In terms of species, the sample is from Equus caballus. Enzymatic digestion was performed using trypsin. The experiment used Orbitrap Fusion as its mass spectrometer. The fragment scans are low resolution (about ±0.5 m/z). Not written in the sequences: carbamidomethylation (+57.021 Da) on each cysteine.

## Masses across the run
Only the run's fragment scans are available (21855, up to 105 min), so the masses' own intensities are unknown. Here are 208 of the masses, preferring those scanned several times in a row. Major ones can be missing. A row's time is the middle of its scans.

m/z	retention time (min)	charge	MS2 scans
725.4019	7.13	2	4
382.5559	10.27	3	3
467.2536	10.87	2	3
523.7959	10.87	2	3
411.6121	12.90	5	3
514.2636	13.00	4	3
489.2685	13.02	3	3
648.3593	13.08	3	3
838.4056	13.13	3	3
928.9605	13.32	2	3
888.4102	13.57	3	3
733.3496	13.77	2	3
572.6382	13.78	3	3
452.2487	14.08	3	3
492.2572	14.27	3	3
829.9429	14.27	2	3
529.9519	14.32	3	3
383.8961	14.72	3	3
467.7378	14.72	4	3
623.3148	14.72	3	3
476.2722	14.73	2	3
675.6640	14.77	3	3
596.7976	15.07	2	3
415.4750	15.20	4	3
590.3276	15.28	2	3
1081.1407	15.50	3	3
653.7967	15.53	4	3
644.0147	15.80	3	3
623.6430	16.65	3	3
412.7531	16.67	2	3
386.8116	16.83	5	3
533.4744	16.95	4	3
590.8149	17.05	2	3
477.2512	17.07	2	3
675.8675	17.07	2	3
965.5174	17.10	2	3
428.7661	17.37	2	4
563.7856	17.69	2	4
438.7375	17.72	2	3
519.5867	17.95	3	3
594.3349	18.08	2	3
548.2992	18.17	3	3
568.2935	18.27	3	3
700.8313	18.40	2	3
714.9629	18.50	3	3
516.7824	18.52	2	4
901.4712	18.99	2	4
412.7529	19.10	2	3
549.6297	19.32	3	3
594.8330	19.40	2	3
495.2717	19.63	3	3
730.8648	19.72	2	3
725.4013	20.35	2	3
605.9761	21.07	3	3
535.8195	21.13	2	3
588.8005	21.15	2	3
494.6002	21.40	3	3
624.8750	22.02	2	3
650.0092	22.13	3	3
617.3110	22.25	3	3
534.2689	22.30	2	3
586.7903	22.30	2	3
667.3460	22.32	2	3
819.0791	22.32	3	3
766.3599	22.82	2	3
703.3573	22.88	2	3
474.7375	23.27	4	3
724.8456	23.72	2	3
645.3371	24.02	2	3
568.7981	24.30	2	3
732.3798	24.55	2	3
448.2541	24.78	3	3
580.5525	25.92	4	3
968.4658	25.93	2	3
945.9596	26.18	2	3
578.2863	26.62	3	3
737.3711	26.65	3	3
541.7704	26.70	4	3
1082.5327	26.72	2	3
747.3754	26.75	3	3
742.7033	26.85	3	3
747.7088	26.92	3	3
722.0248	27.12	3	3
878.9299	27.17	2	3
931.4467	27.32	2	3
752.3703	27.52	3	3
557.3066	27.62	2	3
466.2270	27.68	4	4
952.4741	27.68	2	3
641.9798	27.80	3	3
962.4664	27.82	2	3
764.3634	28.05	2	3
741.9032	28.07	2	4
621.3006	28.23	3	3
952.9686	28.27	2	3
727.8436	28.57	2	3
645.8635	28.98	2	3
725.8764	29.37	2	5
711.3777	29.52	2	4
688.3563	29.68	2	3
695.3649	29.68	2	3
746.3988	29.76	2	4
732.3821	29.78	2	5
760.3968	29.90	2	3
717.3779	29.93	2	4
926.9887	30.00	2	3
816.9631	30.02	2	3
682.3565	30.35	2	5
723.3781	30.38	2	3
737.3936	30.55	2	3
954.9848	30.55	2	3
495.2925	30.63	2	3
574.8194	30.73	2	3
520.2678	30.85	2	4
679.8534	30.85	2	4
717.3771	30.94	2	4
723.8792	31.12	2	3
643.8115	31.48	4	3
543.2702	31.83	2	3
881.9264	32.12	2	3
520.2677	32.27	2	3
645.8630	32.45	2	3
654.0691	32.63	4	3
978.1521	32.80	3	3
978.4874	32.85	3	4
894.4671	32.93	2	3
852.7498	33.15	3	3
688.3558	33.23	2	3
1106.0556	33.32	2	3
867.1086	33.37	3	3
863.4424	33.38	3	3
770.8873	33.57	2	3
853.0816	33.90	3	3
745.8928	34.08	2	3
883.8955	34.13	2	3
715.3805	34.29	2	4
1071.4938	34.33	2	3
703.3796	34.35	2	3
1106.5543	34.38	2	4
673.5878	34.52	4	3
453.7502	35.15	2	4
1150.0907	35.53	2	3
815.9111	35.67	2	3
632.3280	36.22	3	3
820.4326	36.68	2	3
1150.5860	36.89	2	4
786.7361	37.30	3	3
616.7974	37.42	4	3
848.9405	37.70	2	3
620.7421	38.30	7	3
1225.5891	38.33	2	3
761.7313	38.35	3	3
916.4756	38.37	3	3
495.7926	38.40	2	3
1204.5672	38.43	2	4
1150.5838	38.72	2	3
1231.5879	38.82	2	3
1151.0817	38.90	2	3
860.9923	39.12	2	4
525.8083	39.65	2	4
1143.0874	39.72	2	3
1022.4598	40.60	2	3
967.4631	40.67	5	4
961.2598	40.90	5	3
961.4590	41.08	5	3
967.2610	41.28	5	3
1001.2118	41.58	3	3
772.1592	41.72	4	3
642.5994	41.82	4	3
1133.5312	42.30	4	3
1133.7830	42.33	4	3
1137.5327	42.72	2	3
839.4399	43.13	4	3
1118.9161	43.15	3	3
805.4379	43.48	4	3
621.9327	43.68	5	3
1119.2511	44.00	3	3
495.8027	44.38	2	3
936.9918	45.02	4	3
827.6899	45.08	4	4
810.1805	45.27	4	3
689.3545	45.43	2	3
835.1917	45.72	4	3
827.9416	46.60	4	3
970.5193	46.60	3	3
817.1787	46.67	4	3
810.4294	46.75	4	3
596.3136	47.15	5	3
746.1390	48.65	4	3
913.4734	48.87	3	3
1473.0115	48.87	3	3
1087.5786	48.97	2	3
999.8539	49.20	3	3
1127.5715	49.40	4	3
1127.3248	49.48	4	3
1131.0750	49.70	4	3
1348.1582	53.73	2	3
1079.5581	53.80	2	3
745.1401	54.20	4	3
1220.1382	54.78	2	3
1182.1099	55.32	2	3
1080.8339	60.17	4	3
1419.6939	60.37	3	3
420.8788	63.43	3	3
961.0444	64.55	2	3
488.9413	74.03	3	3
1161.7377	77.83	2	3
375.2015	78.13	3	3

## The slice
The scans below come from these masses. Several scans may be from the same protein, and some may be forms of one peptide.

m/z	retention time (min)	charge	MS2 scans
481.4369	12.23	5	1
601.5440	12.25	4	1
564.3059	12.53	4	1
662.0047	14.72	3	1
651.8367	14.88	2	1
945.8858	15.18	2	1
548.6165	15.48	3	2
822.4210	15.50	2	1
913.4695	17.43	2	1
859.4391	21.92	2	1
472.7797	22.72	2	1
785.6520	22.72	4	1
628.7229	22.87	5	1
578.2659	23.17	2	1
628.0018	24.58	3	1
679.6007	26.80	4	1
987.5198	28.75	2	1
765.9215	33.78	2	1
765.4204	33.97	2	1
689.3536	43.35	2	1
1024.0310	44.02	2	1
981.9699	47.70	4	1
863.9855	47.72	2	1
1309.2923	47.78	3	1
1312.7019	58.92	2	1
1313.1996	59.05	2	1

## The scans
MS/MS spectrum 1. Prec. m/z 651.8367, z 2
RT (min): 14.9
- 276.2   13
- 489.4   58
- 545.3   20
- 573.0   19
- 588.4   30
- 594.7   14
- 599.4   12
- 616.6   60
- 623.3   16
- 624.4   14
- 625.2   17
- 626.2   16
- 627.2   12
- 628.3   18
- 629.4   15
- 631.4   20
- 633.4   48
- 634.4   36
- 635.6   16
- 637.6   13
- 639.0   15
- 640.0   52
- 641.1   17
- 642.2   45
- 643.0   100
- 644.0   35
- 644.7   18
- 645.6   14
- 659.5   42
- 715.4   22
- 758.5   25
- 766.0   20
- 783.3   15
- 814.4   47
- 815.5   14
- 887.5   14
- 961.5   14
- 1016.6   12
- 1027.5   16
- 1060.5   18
Putative peptide: ASQEEVAVNVTR (99%)
Peak assignments: 276.2 [y2], 489.4 [y4], 545.3 [b5], 573.0 [y10 2+], 588.4 [y5], 616.6 [y11 2+], 643.0 [precursor-H2O 2+], 659.5 [y6], 715.4 [b7], 758.5 [y7], 814.4 [b8], 815.5 [b8 iso1], 887.5 [y8], 1016.6 [y9], 1027.5 [b10]

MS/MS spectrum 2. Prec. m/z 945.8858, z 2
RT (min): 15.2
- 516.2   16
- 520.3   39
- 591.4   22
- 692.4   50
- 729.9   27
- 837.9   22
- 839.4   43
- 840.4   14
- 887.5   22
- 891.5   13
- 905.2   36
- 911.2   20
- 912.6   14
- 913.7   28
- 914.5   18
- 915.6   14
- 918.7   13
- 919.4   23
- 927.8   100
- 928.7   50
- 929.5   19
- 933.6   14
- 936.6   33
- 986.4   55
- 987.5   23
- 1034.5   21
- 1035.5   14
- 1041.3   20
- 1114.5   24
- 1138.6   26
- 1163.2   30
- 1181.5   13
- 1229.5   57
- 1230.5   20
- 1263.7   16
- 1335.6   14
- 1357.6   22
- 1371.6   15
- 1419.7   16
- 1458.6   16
Putative peptide: ESSETQDQFM[Oxidation]TADETR (99%)
Peak assignments: 516.2 [b5-H2O], 520.3 [y4], 591.4 [y5], 692.4 [y6], 729.9 [y12 2+], 837.9 [y14 2+], 839.4 [y7], 840.4 [y7 iso1], 905.2 [b8], 936.6 [precursor-H2O 2+], 986.4 [y8], 987.5 [y8 iso1], 1034.5 [b9-H2O], 1114.5 [y9], 1181.5 [b10-H2O], 1229.5 [y10], 1230.5 [y10 iso1], 1357.6 [y11], 1371.6 [b12], 1458.6 [y12]

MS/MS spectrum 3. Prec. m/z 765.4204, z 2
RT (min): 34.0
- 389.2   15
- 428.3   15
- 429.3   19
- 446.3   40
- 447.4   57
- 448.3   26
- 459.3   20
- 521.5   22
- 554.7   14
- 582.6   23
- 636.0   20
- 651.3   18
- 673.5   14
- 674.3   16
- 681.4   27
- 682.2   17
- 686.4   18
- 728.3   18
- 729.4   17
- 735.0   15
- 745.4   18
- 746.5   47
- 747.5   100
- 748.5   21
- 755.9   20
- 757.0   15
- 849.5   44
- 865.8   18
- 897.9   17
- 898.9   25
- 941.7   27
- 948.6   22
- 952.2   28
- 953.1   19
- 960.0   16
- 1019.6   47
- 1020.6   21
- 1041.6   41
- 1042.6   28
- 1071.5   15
Putative peptide: GPQEVAVYVQALQK (90%)
Peak assignments: 459.3 [y4], 681.4 [b7], 686.4 [y6], 849.5 [y7], 948.6 [y8], 1019.6 [y9], 1020.6 [y9 iso1], 1071.5 [b10]

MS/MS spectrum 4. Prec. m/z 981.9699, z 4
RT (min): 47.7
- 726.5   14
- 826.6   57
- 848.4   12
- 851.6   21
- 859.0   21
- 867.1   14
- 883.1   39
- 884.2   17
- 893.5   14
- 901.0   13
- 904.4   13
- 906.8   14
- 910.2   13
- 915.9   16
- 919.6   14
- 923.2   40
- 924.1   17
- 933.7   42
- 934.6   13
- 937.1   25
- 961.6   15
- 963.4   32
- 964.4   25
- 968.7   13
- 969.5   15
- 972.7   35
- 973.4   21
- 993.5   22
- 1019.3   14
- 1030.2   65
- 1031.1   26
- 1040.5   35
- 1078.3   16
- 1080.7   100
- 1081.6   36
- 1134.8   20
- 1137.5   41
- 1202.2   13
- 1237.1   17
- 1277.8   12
Putative peptide: EIGEATEHLTQLEAELTDVQDENFNANHALSSLER at M+1 (90%)
Peak assignments: 726.5 [b13 2+], 826.6 [b15 2+], 859.0 [y15 2+], 883.1 [b16 2+], 923.2 [y16 2+], 933.7 [b17 2+], 972.7 [y17 2+], 1030.2 [y18 2+], 1040.5 [b19 2+], 1080.7 [y19 2+], 1137.5 [y20 2+], 1237.1 [y22 2+]

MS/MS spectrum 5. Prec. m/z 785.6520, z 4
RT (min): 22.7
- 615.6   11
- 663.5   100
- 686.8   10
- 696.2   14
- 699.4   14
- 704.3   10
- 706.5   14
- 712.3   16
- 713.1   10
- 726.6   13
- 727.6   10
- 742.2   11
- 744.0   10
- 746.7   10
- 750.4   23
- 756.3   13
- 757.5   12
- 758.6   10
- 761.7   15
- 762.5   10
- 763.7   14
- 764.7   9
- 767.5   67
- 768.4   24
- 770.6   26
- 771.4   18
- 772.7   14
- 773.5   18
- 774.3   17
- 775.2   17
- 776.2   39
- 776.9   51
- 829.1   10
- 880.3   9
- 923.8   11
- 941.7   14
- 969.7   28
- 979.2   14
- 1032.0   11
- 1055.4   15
Putative peptide: [Gln->pyro-Glu]-QLQQQREEKEQHGLQLQSEINQLHSK (90%)
Peak assignments: 726.6 [y6], 773.5 [b12 2+], 979.2 [b16 2+], 1055.4 [y9]

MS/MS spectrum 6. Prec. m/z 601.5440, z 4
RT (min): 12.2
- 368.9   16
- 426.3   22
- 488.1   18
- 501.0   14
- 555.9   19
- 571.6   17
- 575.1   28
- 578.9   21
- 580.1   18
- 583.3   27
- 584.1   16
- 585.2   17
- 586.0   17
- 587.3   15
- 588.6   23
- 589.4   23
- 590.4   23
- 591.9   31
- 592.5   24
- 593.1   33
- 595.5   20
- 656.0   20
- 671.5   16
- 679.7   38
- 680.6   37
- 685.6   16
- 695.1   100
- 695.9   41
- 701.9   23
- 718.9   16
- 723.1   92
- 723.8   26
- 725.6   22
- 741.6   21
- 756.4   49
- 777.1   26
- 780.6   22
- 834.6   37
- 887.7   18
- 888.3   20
Putative peptide: HYQAVHDAGNDSGHGGEALALKR (90%)
Peak assignments: 368.9 [b6 2+], 426.3 [b7 2+], 656.0 [y13 2+], 671.5 [y6], 701.9 [y21 3+], 741.6 [y15 2+], 756.4 [y22 3+], 777.1 [y16 2+], 834.6 [y17 2+]

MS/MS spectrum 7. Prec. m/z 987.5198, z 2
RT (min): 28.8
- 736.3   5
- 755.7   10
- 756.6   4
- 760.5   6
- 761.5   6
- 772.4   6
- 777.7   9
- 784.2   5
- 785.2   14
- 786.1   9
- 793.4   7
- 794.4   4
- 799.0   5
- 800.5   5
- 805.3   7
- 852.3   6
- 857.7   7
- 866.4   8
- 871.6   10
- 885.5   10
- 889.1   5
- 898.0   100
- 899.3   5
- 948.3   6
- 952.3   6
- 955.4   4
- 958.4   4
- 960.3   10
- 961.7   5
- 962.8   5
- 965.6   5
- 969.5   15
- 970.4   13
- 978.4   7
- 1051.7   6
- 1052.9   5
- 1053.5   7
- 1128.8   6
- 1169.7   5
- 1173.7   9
Putative peptide: LELSSM[Oxidation]QGQVIQAQNALK (60%); alternatively something else (40%)
Peak assignments: 772.4 [y7], 805.3 [b7], 866.4 [y16 2+], 885.5 [y8], 1169.7 [y11]

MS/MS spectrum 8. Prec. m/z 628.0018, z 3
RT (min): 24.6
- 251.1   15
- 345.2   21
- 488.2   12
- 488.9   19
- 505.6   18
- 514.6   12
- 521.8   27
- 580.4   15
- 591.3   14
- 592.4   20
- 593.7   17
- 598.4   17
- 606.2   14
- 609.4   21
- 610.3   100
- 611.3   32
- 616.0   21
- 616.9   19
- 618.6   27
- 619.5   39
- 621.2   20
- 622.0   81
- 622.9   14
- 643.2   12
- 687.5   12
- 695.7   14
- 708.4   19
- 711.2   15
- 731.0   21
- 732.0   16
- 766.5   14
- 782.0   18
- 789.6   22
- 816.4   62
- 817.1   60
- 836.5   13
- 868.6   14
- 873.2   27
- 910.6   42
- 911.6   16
Putative peptide: HLSLEQKTEELEGQIK (99%)
Peak assignments: 251.1 [b2], 580.4 [b5], 598.4 [b10 2+], 622.0 [precursor-H2O 3+], 687.5 [y6], 708.4 [b6], 816.4 [y7], 836.5 [b7], 868.6 [b15 2+], 873.2 [y15 2+]

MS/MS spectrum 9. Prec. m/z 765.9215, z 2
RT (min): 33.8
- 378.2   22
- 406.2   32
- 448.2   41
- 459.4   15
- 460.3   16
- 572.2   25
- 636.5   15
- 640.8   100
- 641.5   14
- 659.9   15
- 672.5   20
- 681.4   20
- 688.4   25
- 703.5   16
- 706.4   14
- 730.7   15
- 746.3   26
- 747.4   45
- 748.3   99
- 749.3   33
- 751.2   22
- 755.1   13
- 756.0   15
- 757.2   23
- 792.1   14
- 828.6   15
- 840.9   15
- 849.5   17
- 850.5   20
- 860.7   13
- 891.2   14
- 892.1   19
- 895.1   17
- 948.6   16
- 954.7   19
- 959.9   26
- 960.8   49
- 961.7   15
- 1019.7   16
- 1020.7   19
Putative peptide: GPQEVAVYVQALQK at M+1 (65%); alternatively something else (35%)
Peak assignments: 459.4 [y4], 681.4 [b7], 688.4 [y12 2+], 849.5 [y7], 948.6 [y8], 1019.7 [y9]

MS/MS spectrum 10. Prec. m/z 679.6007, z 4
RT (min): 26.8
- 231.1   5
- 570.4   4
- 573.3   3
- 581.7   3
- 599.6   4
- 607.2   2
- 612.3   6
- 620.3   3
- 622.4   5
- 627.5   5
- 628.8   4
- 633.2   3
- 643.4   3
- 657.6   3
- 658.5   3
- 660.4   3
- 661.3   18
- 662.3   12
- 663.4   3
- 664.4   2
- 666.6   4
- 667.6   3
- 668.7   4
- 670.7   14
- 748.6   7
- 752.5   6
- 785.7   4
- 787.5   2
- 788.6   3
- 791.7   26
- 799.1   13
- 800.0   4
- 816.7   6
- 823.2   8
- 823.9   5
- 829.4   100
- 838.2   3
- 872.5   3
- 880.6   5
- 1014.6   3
Putative peptide: TELENKLQQQSTQAAQELAAEKEK (90%)
Peak assignments: 231.1 [b2], 752.5 [y14 2+], 788.6 [y7], 791.7 [y21 3+ or b14-H2O 2+], 816.7 [y15 2+], 823.2 [y22-H2O 3+], 829.4 [y22 3+], 880.6 [y16 2+]

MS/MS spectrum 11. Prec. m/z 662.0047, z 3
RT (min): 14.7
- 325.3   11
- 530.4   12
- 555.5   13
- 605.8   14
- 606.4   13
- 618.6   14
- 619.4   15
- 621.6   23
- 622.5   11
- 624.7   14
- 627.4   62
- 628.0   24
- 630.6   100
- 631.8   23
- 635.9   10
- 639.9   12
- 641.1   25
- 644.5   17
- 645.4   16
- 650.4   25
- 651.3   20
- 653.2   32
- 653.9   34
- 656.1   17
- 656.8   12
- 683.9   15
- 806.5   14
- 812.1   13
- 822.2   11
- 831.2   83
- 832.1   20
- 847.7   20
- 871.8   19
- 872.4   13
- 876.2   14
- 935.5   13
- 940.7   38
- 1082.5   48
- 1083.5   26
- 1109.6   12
Putative peptide: LQDKQEHCIQLESNLK at M+1 (55%); alternatively something else (45%)
Peak assignments: 621.6 [y10 2+], 641.1 [b10 2+], 656.1 [precursor-H2O 3+], 831.2 [y7], 832.1 [y7 iso1], 871.8 [y14 2+], 935.5 [y15 2+]

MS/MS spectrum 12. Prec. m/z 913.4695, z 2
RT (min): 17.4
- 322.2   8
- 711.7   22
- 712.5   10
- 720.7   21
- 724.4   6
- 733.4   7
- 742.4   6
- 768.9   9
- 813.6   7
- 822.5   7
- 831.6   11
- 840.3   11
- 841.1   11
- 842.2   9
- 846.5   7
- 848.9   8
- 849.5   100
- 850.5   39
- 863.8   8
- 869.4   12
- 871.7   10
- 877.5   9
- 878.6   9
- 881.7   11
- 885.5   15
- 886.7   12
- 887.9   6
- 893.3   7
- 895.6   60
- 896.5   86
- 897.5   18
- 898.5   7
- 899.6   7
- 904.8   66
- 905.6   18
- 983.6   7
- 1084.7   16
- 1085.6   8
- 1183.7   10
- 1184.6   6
Putative peptide: EAADQKVTHLTEELNK (99%)
Peak assignments: 720.7 [y12 2+], 724.4 [b7-H2O], 733.4 [y6], 742.4 [b7], 768.9 [y13-H2O 2+], 813.6 [y14 2+], 846.5 [y7], 848.9 [y15 2+], 904.8 [precursor-H2O 2+], 983.6 [y8], 1084.7 [y9], 1085.6 [y9 iso1], 1183.7 [y10], 1184.6 [y10 iso1]

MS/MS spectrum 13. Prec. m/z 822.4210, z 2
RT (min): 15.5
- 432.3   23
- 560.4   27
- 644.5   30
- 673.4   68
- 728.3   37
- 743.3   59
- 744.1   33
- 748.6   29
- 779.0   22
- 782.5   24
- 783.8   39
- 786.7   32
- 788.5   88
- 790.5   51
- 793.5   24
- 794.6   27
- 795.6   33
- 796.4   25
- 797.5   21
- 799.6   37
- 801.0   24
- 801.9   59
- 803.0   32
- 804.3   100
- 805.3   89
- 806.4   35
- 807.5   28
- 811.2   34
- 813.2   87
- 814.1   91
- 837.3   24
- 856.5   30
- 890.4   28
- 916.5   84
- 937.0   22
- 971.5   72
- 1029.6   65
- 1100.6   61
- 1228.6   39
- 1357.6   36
Putative peptide: ASKEQALQDLQQER (99%)
Peak assignments: 432.3 [y3], 560.4 [y4], 673.4 [y5], 728.3 [b7], 743.3 [y12 2+], 788.5 [y6], 813.2 [precursor-H2O 2+], 856.5 [b8], 916.5 [y7], 971.5 [b9], 1029.6 [y8], 1100.6 [y9], 1228.6 [y10], 1357.6 [y11]

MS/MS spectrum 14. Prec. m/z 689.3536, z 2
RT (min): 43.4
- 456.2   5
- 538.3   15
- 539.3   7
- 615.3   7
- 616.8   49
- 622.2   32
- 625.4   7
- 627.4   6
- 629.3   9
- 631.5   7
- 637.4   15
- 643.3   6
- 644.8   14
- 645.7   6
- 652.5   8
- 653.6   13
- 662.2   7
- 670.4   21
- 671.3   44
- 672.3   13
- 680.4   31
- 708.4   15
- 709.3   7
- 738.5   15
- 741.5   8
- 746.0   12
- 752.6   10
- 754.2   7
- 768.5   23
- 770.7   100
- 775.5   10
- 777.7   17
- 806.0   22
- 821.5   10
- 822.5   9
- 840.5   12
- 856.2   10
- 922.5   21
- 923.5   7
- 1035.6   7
Putative peptide: RDPQGSVASHAPR (50%); alternatively something else (50%)
Peak assignments: 680.4 [precursor-H2O 2+], 1035.6 [b10]

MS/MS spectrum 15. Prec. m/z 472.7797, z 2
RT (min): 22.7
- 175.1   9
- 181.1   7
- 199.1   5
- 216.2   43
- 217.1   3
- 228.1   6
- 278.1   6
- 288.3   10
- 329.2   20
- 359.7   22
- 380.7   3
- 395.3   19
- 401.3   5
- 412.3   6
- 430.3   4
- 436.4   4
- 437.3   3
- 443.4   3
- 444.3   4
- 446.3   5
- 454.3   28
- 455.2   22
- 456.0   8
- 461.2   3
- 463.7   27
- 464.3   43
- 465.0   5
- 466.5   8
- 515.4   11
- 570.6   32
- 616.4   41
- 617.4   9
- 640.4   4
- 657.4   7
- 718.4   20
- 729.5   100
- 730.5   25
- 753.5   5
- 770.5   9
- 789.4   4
Putative peptide: SQLTNLIR (99%)
Peak assignments: 175.1 [y1], 199.1 [b2-NH3], 216.2 [b2], 288.3 [y2], 329.2 [b3], 401.3 [y3], 412.3 [b4-H2O], 430.3 [b4], 463.7 [precursor-H2O 2+], 515.4 [y4], 616.4 [y5], 617.4 [y5 iso1], 640.4 [b6-NH3], 657.4 [b6], 729.5 [y6], 730.5 [y6 iso1], 753.5 [b7-NH3], 770.5 [b7]

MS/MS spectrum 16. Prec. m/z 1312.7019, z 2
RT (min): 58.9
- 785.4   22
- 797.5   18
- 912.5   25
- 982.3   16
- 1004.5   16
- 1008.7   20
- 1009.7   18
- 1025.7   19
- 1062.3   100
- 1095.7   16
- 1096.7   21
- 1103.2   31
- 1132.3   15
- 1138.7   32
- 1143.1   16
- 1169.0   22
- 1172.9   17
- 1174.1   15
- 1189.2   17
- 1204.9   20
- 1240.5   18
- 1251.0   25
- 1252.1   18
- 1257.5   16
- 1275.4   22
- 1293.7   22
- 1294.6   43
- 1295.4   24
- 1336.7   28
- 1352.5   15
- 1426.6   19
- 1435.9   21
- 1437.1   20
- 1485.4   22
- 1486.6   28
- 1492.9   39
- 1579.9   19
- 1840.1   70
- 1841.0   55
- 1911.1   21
Putative peptide: TGGSAQPDAPYSGPSLLIDSLVLLPR (90%)
Peak assignments: 785.4 [b9], 797.5 [y7], 912.5 [y8], 1004.5 [y19-H2O 2+], 1008.7 [y9-NH3], 1025.7 [y9], 1062.3 [y20 2+], 1138.7 [y10], 1435.9 [y13], 1486.6 [b16], 1492.9 [y14], 1579.9 [y15], 1840.1 [y17], 1841.0 [y17 iso1], 1911.1 [y18]

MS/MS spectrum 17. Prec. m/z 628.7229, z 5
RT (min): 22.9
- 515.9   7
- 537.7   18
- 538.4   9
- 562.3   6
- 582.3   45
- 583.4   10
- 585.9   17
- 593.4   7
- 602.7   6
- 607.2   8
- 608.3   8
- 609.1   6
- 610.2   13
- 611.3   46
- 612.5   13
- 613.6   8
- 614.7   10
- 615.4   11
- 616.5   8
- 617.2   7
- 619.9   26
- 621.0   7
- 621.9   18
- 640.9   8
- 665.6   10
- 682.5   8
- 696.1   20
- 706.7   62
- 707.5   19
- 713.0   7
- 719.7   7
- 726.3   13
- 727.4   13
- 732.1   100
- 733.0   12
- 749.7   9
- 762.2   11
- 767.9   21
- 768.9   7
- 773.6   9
Putative peptide: [Gln->pyro-Glu]-QLQQQREEKEQHGLQLQSEINQLHSK (90%)
Peak assignments: 706.7 [y18 3+], 726.3 [y6]

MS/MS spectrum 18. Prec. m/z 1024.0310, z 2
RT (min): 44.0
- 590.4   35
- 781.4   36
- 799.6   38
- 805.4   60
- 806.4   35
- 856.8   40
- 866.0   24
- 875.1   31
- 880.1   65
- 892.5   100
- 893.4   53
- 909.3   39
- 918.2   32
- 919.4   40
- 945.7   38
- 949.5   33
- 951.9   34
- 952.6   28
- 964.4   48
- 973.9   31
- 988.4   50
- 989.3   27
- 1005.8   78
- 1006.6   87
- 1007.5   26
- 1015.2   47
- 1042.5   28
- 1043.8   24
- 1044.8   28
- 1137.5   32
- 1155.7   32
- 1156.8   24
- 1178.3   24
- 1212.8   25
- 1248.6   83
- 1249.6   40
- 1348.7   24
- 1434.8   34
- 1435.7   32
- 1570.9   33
Putative peptide: VLSLEASVNELSSQLNESK (90%)
Peak assignments: 590.4 [y5], 781.4 [b8-H2O], 799.6 [b8], 805.4 [y7], 806.4 [y7 iso1], 892.5 [y8], 893.4 [y8 iso1], 918.2 [y17 2+], 1005.8 [y9], 1015.2 [precursor-H2O 2+], 1042.5 [b10], 1155.7 [b11], 1156.8 [b11 iso1], 1248.6 [y11], 1249.6 [y11 iso1], 1434.8 [y13], 1435.7 [y13 iso1], 1570.9 [b15]

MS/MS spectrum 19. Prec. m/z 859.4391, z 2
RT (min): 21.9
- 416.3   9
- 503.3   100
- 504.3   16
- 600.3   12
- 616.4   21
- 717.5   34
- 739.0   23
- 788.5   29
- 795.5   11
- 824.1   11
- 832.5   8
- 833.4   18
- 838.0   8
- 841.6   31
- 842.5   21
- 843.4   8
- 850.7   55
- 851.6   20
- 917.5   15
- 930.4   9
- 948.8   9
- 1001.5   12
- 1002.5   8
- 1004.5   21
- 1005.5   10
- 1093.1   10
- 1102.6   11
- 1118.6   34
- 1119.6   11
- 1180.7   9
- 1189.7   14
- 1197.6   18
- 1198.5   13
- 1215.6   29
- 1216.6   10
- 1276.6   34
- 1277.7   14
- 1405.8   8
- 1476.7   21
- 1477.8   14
Putative peptide: LQAESANSEATISQLR (99%)
Peak assignments: 416.3 [y3], 503.3 [y4], 504.3 [y4 iso1], 600.3 [b6], 616.4 [y5], 717.5 [y6], 739.0 [y14 2+], 788.5 [y7], 850.7 [precursor-H2O 2+], 917.5 [y8], 930.4 [b9], 1001.5 [b10], 1002.5 [b10 iso1], 1004.5 [y9], 1005.5 [y9 iso1], 1102.6 [b11], 1118.6 [y10], 1119.6 [y10 iso1], 1189.7 [y11], 1197.6 [b12-H2O], 1215.6 [b12], 1216.6 [b12 iso1], 1276.6 [y12], 1277.7 [y12 iso1], 1405.8 [y13], 1476.7 [y14], 1477.8 [y14 iso1]

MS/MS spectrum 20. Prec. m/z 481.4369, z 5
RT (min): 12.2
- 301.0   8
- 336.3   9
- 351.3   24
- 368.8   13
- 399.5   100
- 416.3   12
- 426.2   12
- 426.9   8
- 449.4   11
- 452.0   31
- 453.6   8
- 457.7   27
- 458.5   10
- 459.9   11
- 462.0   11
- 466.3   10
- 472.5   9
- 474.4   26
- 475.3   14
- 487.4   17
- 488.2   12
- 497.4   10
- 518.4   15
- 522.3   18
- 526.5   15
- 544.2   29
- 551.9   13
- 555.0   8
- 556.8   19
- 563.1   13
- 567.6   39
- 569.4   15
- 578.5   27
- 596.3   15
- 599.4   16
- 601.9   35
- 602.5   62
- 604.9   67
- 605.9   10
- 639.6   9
Putative peptide: HYQAVHDAGNDSGHGGEALALKR (99%)
Peak assignments: 399.5 [y12 3+], 416.3 [y3], 462.0 [b8 2+], 487.4 [y4], 555.0 [y11 2+], 599.4 [b5], 602.5 [y18 3+], 604.9 [b11 2+]

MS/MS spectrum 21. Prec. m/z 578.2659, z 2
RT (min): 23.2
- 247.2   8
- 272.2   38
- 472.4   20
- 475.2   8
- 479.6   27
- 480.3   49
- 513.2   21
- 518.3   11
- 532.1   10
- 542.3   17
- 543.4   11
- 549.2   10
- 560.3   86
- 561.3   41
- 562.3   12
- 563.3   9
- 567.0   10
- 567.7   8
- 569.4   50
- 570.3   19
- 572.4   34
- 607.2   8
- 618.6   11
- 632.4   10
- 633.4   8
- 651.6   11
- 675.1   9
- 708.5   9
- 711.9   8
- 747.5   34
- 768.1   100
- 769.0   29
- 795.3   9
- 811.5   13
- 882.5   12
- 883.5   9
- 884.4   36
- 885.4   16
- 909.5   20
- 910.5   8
Putative peptide: CIAGFYGDPR (99%)
Peak assignments: 272.2 [y2], 549.2 [b5], 569.4 [precursor-H2O 2+], 607.2 [y5], 811.5 [y7], 882.5 [y8], 884.4 [b8], 885.4 [b8 iso1]

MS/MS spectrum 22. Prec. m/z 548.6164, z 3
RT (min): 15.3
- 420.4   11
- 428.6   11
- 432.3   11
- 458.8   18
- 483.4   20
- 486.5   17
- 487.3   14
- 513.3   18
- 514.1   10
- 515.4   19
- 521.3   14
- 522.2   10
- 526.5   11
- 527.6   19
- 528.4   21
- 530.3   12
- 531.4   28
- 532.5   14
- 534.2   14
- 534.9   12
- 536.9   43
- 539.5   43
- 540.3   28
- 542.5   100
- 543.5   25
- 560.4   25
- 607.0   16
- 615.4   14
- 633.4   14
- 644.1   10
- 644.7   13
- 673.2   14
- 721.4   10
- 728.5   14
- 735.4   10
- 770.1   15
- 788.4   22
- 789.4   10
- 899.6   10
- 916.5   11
Same neutral mass as scan 13, in a different charge state and at about the same time. Shared peaks include scan 13's b7, y3, y4, y6 and y7.
Putative peptide: ASKEQALQDLQQER (99%)
Peak assignments: 432.3 [y3], 458.8 [y7 2+], 486.5 [b9 2+], 515.4 [y8 2+], 560.4 [y4], 607.0 [b11 2+], 615.4 [b6], 728.5 [b7], 788.4 [y6], 789.4 [y6 iso1], 916.5 [y7]

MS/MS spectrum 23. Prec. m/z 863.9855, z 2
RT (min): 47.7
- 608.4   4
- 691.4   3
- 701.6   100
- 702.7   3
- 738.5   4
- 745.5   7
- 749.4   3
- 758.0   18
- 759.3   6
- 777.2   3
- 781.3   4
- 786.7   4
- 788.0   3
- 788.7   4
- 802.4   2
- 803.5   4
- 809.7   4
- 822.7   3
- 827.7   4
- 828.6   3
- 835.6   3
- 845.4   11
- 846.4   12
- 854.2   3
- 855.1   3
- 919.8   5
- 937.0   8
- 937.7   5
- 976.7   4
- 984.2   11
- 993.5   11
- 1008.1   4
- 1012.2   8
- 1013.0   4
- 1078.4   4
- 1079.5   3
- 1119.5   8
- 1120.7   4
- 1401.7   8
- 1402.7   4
Putative peptide: LVIPGGAPSWTGLGFVR (90%)
Peak assignments: 608.4 [b7], 701.6 [y14 2+], 749.4 [y7], 758.0 [y15 2+], 1119.5 [y10], 1120.7 [y10 iso1], 1401.7 [y14], 1402.7 [y14 iso1]

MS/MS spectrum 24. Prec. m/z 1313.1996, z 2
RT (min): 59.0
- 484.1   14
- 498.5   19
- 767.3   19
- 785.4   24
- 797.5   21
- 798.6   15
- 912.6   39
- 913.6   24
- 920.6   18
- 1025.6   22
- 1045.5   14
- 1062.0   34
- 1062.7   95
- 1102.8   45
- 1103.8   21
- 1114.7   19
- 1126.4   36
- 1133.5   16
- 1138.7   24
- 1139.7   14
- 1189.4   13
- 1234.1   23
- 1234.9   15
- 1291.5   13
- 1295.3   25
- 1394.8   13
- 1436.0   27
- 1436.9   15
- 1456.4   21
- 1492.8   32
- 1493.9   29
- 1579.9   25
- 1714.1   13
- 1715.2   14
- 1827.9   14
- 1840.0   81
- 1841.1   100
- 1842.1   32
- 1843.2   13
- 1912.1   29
Putative peptide: TGGSAQPDAPYSGPSLLIDSLVLLPR at M+1 (90%)
Peak assignments: 484.1 [b6-H2O], 498.5 [y4], 767.3 [b9-H2O], 785.4 [b9], 797.5 [y7], 912.6 [y8], 913.6 [y8 iso1], 920.6 [y17 2+], 1025.6 [y9], 1045.5 [b11], 1062.0 [y20 2+], 1126.4 [y21 2+], 1138.7 [y10], 1139.7 [y10 iso1], 1189.4 [b13], 1436.0 [y13], 1436.9 [y13 iso1], 1492.8 [y14], 1493.9 [y14 iso1], 1579.9 [y15], 1827.9 [b19], 1840.0 [y17], 1841.1 [y17 iso1]

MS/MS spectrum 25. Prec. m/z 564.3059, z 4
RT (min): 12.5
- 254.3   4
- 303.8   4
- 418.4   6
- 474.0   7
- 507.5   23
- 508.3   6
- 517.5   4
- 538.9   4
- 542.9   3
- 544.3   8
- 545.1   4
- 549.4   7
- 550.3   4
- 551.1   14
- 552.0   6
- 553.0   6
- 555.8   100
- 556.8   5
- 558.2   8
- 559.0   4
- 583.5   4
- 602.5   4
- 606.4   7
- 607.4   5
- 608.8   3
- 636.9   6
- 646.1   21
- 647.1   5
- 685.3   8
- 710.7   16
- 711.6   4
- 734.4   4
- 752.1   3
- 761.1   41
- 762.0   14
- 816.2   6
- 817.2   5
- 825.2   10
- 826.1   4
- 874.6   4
Putative peptide: HQLQVQTESTLKEQSELKK (99%)
Peak assignments: 551.1 [b14 3+], 602.5 [y10 2+], 606.4 [b5], 646.1 [y11 2+], 710.7 [y12 2+], 734.4 [b6], 761.1 [y13 2+], 825.2 [y14 2+], 874.6 [y15 2+]

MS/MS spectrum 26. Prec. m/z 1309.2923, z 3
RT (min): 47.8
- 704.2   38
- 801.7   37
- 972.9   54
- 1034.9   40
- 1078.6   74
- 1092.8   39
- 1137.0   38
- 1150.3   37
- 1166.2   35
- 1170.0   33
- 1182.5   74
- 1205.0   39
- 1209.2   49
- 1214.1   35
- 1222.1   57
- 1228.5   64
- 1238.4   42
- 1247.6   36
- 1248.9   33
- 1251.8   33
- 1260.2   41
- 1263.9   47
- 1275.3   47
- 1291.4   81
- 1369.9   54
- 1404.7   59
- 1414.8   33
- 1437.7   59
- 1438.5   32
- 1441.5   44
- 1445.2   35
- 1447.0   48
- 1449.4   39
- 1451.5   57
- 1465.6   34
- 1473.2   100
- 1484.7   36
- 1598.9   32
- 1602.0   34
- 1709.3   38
Putative peptide: EIGEATEHLTQLEAELTDVQDENFNANHALSSLER at M+2 (60%); alternatively something else (40%)
Peak assignments: 704.2 [y6], 972.9 [y17 2+], 1137.0 [y20 2+], 1170.0 [b32 3+], 1449.4 [b26 2+], 1451.5 [b13]

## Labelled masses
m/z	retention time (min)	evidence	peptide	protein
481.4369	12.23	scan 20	HYQAVHDAGNDSGHGGEALALKR	EEA1
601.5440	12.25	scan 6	HYQAVHDAGNDSGHGGEALALKR	EEA1
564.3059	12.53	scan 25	HQLQVQTESTLKEQSELKK	EEA1
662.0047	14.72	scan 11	LQDKQEHCIQLESNLK at M+1 (uncertain)	EEA1, if the peptide is right
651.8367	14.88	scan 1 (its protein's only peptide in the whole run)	ASQEEVAVNVTR	DOCK9 (rests on one peptide)
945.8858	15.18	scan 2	ESSETQDQFM[Oxidation]TADETR	CD44
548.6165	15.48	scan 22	ASKEQALQDLQQER	EEA1
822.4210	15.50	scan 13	ASKEQALQDLQQER	EEA1
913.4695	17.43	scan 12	EAADQKVTHLTEELNK	EEA1
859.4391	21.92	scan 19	LQAESANSEATISQLR	EEA1
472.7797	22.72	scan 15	SQLTNLIR	Immediate early response 3-interacting protein 1 (A0A9L0S083)
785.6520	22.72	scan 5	[Gln->pyro-Glu]-QLQQQREEKEQHGLQLQSEINQLHSK	EEA1
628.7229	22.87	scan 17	[Gln->pyro-Glu]-QLQQQREEKEQHGLQLQSEINQLHSK	EEA1
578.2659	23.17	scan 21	CIAGFYGDPR	LAMB2
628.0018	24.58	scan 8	HLSLEQKTEELEGQIK	EEA1
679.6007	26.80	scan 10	TELENKLQQQSTQAAQELAAEKEK	EEA1
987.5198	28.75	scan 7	LELSSM[Oxidation]QGQVIQAQNALK (uncertain)	EEA1, if the peptide is right
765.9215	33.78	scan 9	GPQEVAVYVQALQK at M+1 (uncertain)	EEA1, if the peptide is right
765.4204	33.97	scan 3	GPQEVAVYVQALQK	EEA1
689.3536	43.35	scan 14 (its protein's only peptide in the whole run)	RDPQGSVASHAPR (uncertain)	THOP1, if the peptide is right (rests on one peptide)
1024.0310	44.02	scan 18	VLSLEASVNELSSQLNESK	EEA1
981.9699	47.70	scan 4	EIGEATEHLTQLEAELTDVQDENFNANHALSSLER at M+1	LAMB2
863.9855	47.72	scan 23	LVIPGGAPSWTGLGFVR	LAMB2
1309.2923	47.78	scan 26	EIGEATEHLTQLEAELTDVQDENFNANHALSSLER at M+2 (uncertain)	LAMB2, if the peptide is right
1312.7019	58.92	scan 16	TGGSAQPDAPYSGPSLLIDSLVLLPR	LAMB2
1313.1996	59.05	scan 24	TGGSAQPDAPYSGPSLLIDSLVLLPR at M+1	LAMB2

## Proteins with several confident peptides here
- Scans 3, 5, 6, 8, 10, 12, 13, 17, 18, 19, 20, 22 and 25: 10 peptides of Early endosome antigen 1 (EEA1, A0A3Q2IC79). These scans cover residues 101-123, 228-243, 299-314, 320-333, 438-463, 657-675, 759-774, 785-798, 940-958 and 1031-1054 of its 1452 residues. Scans 7, 9 and 11 may belong here too.
- Scans 4, 16, 21, 23 and 24: 4 peptides of Laminin subunit beta 2 (LAMB2, F7BK38). These scans cover residues 623-639, 736-761, 946-955 and 1306-1340 of its 1836 residues. Scan 26 may belong here too.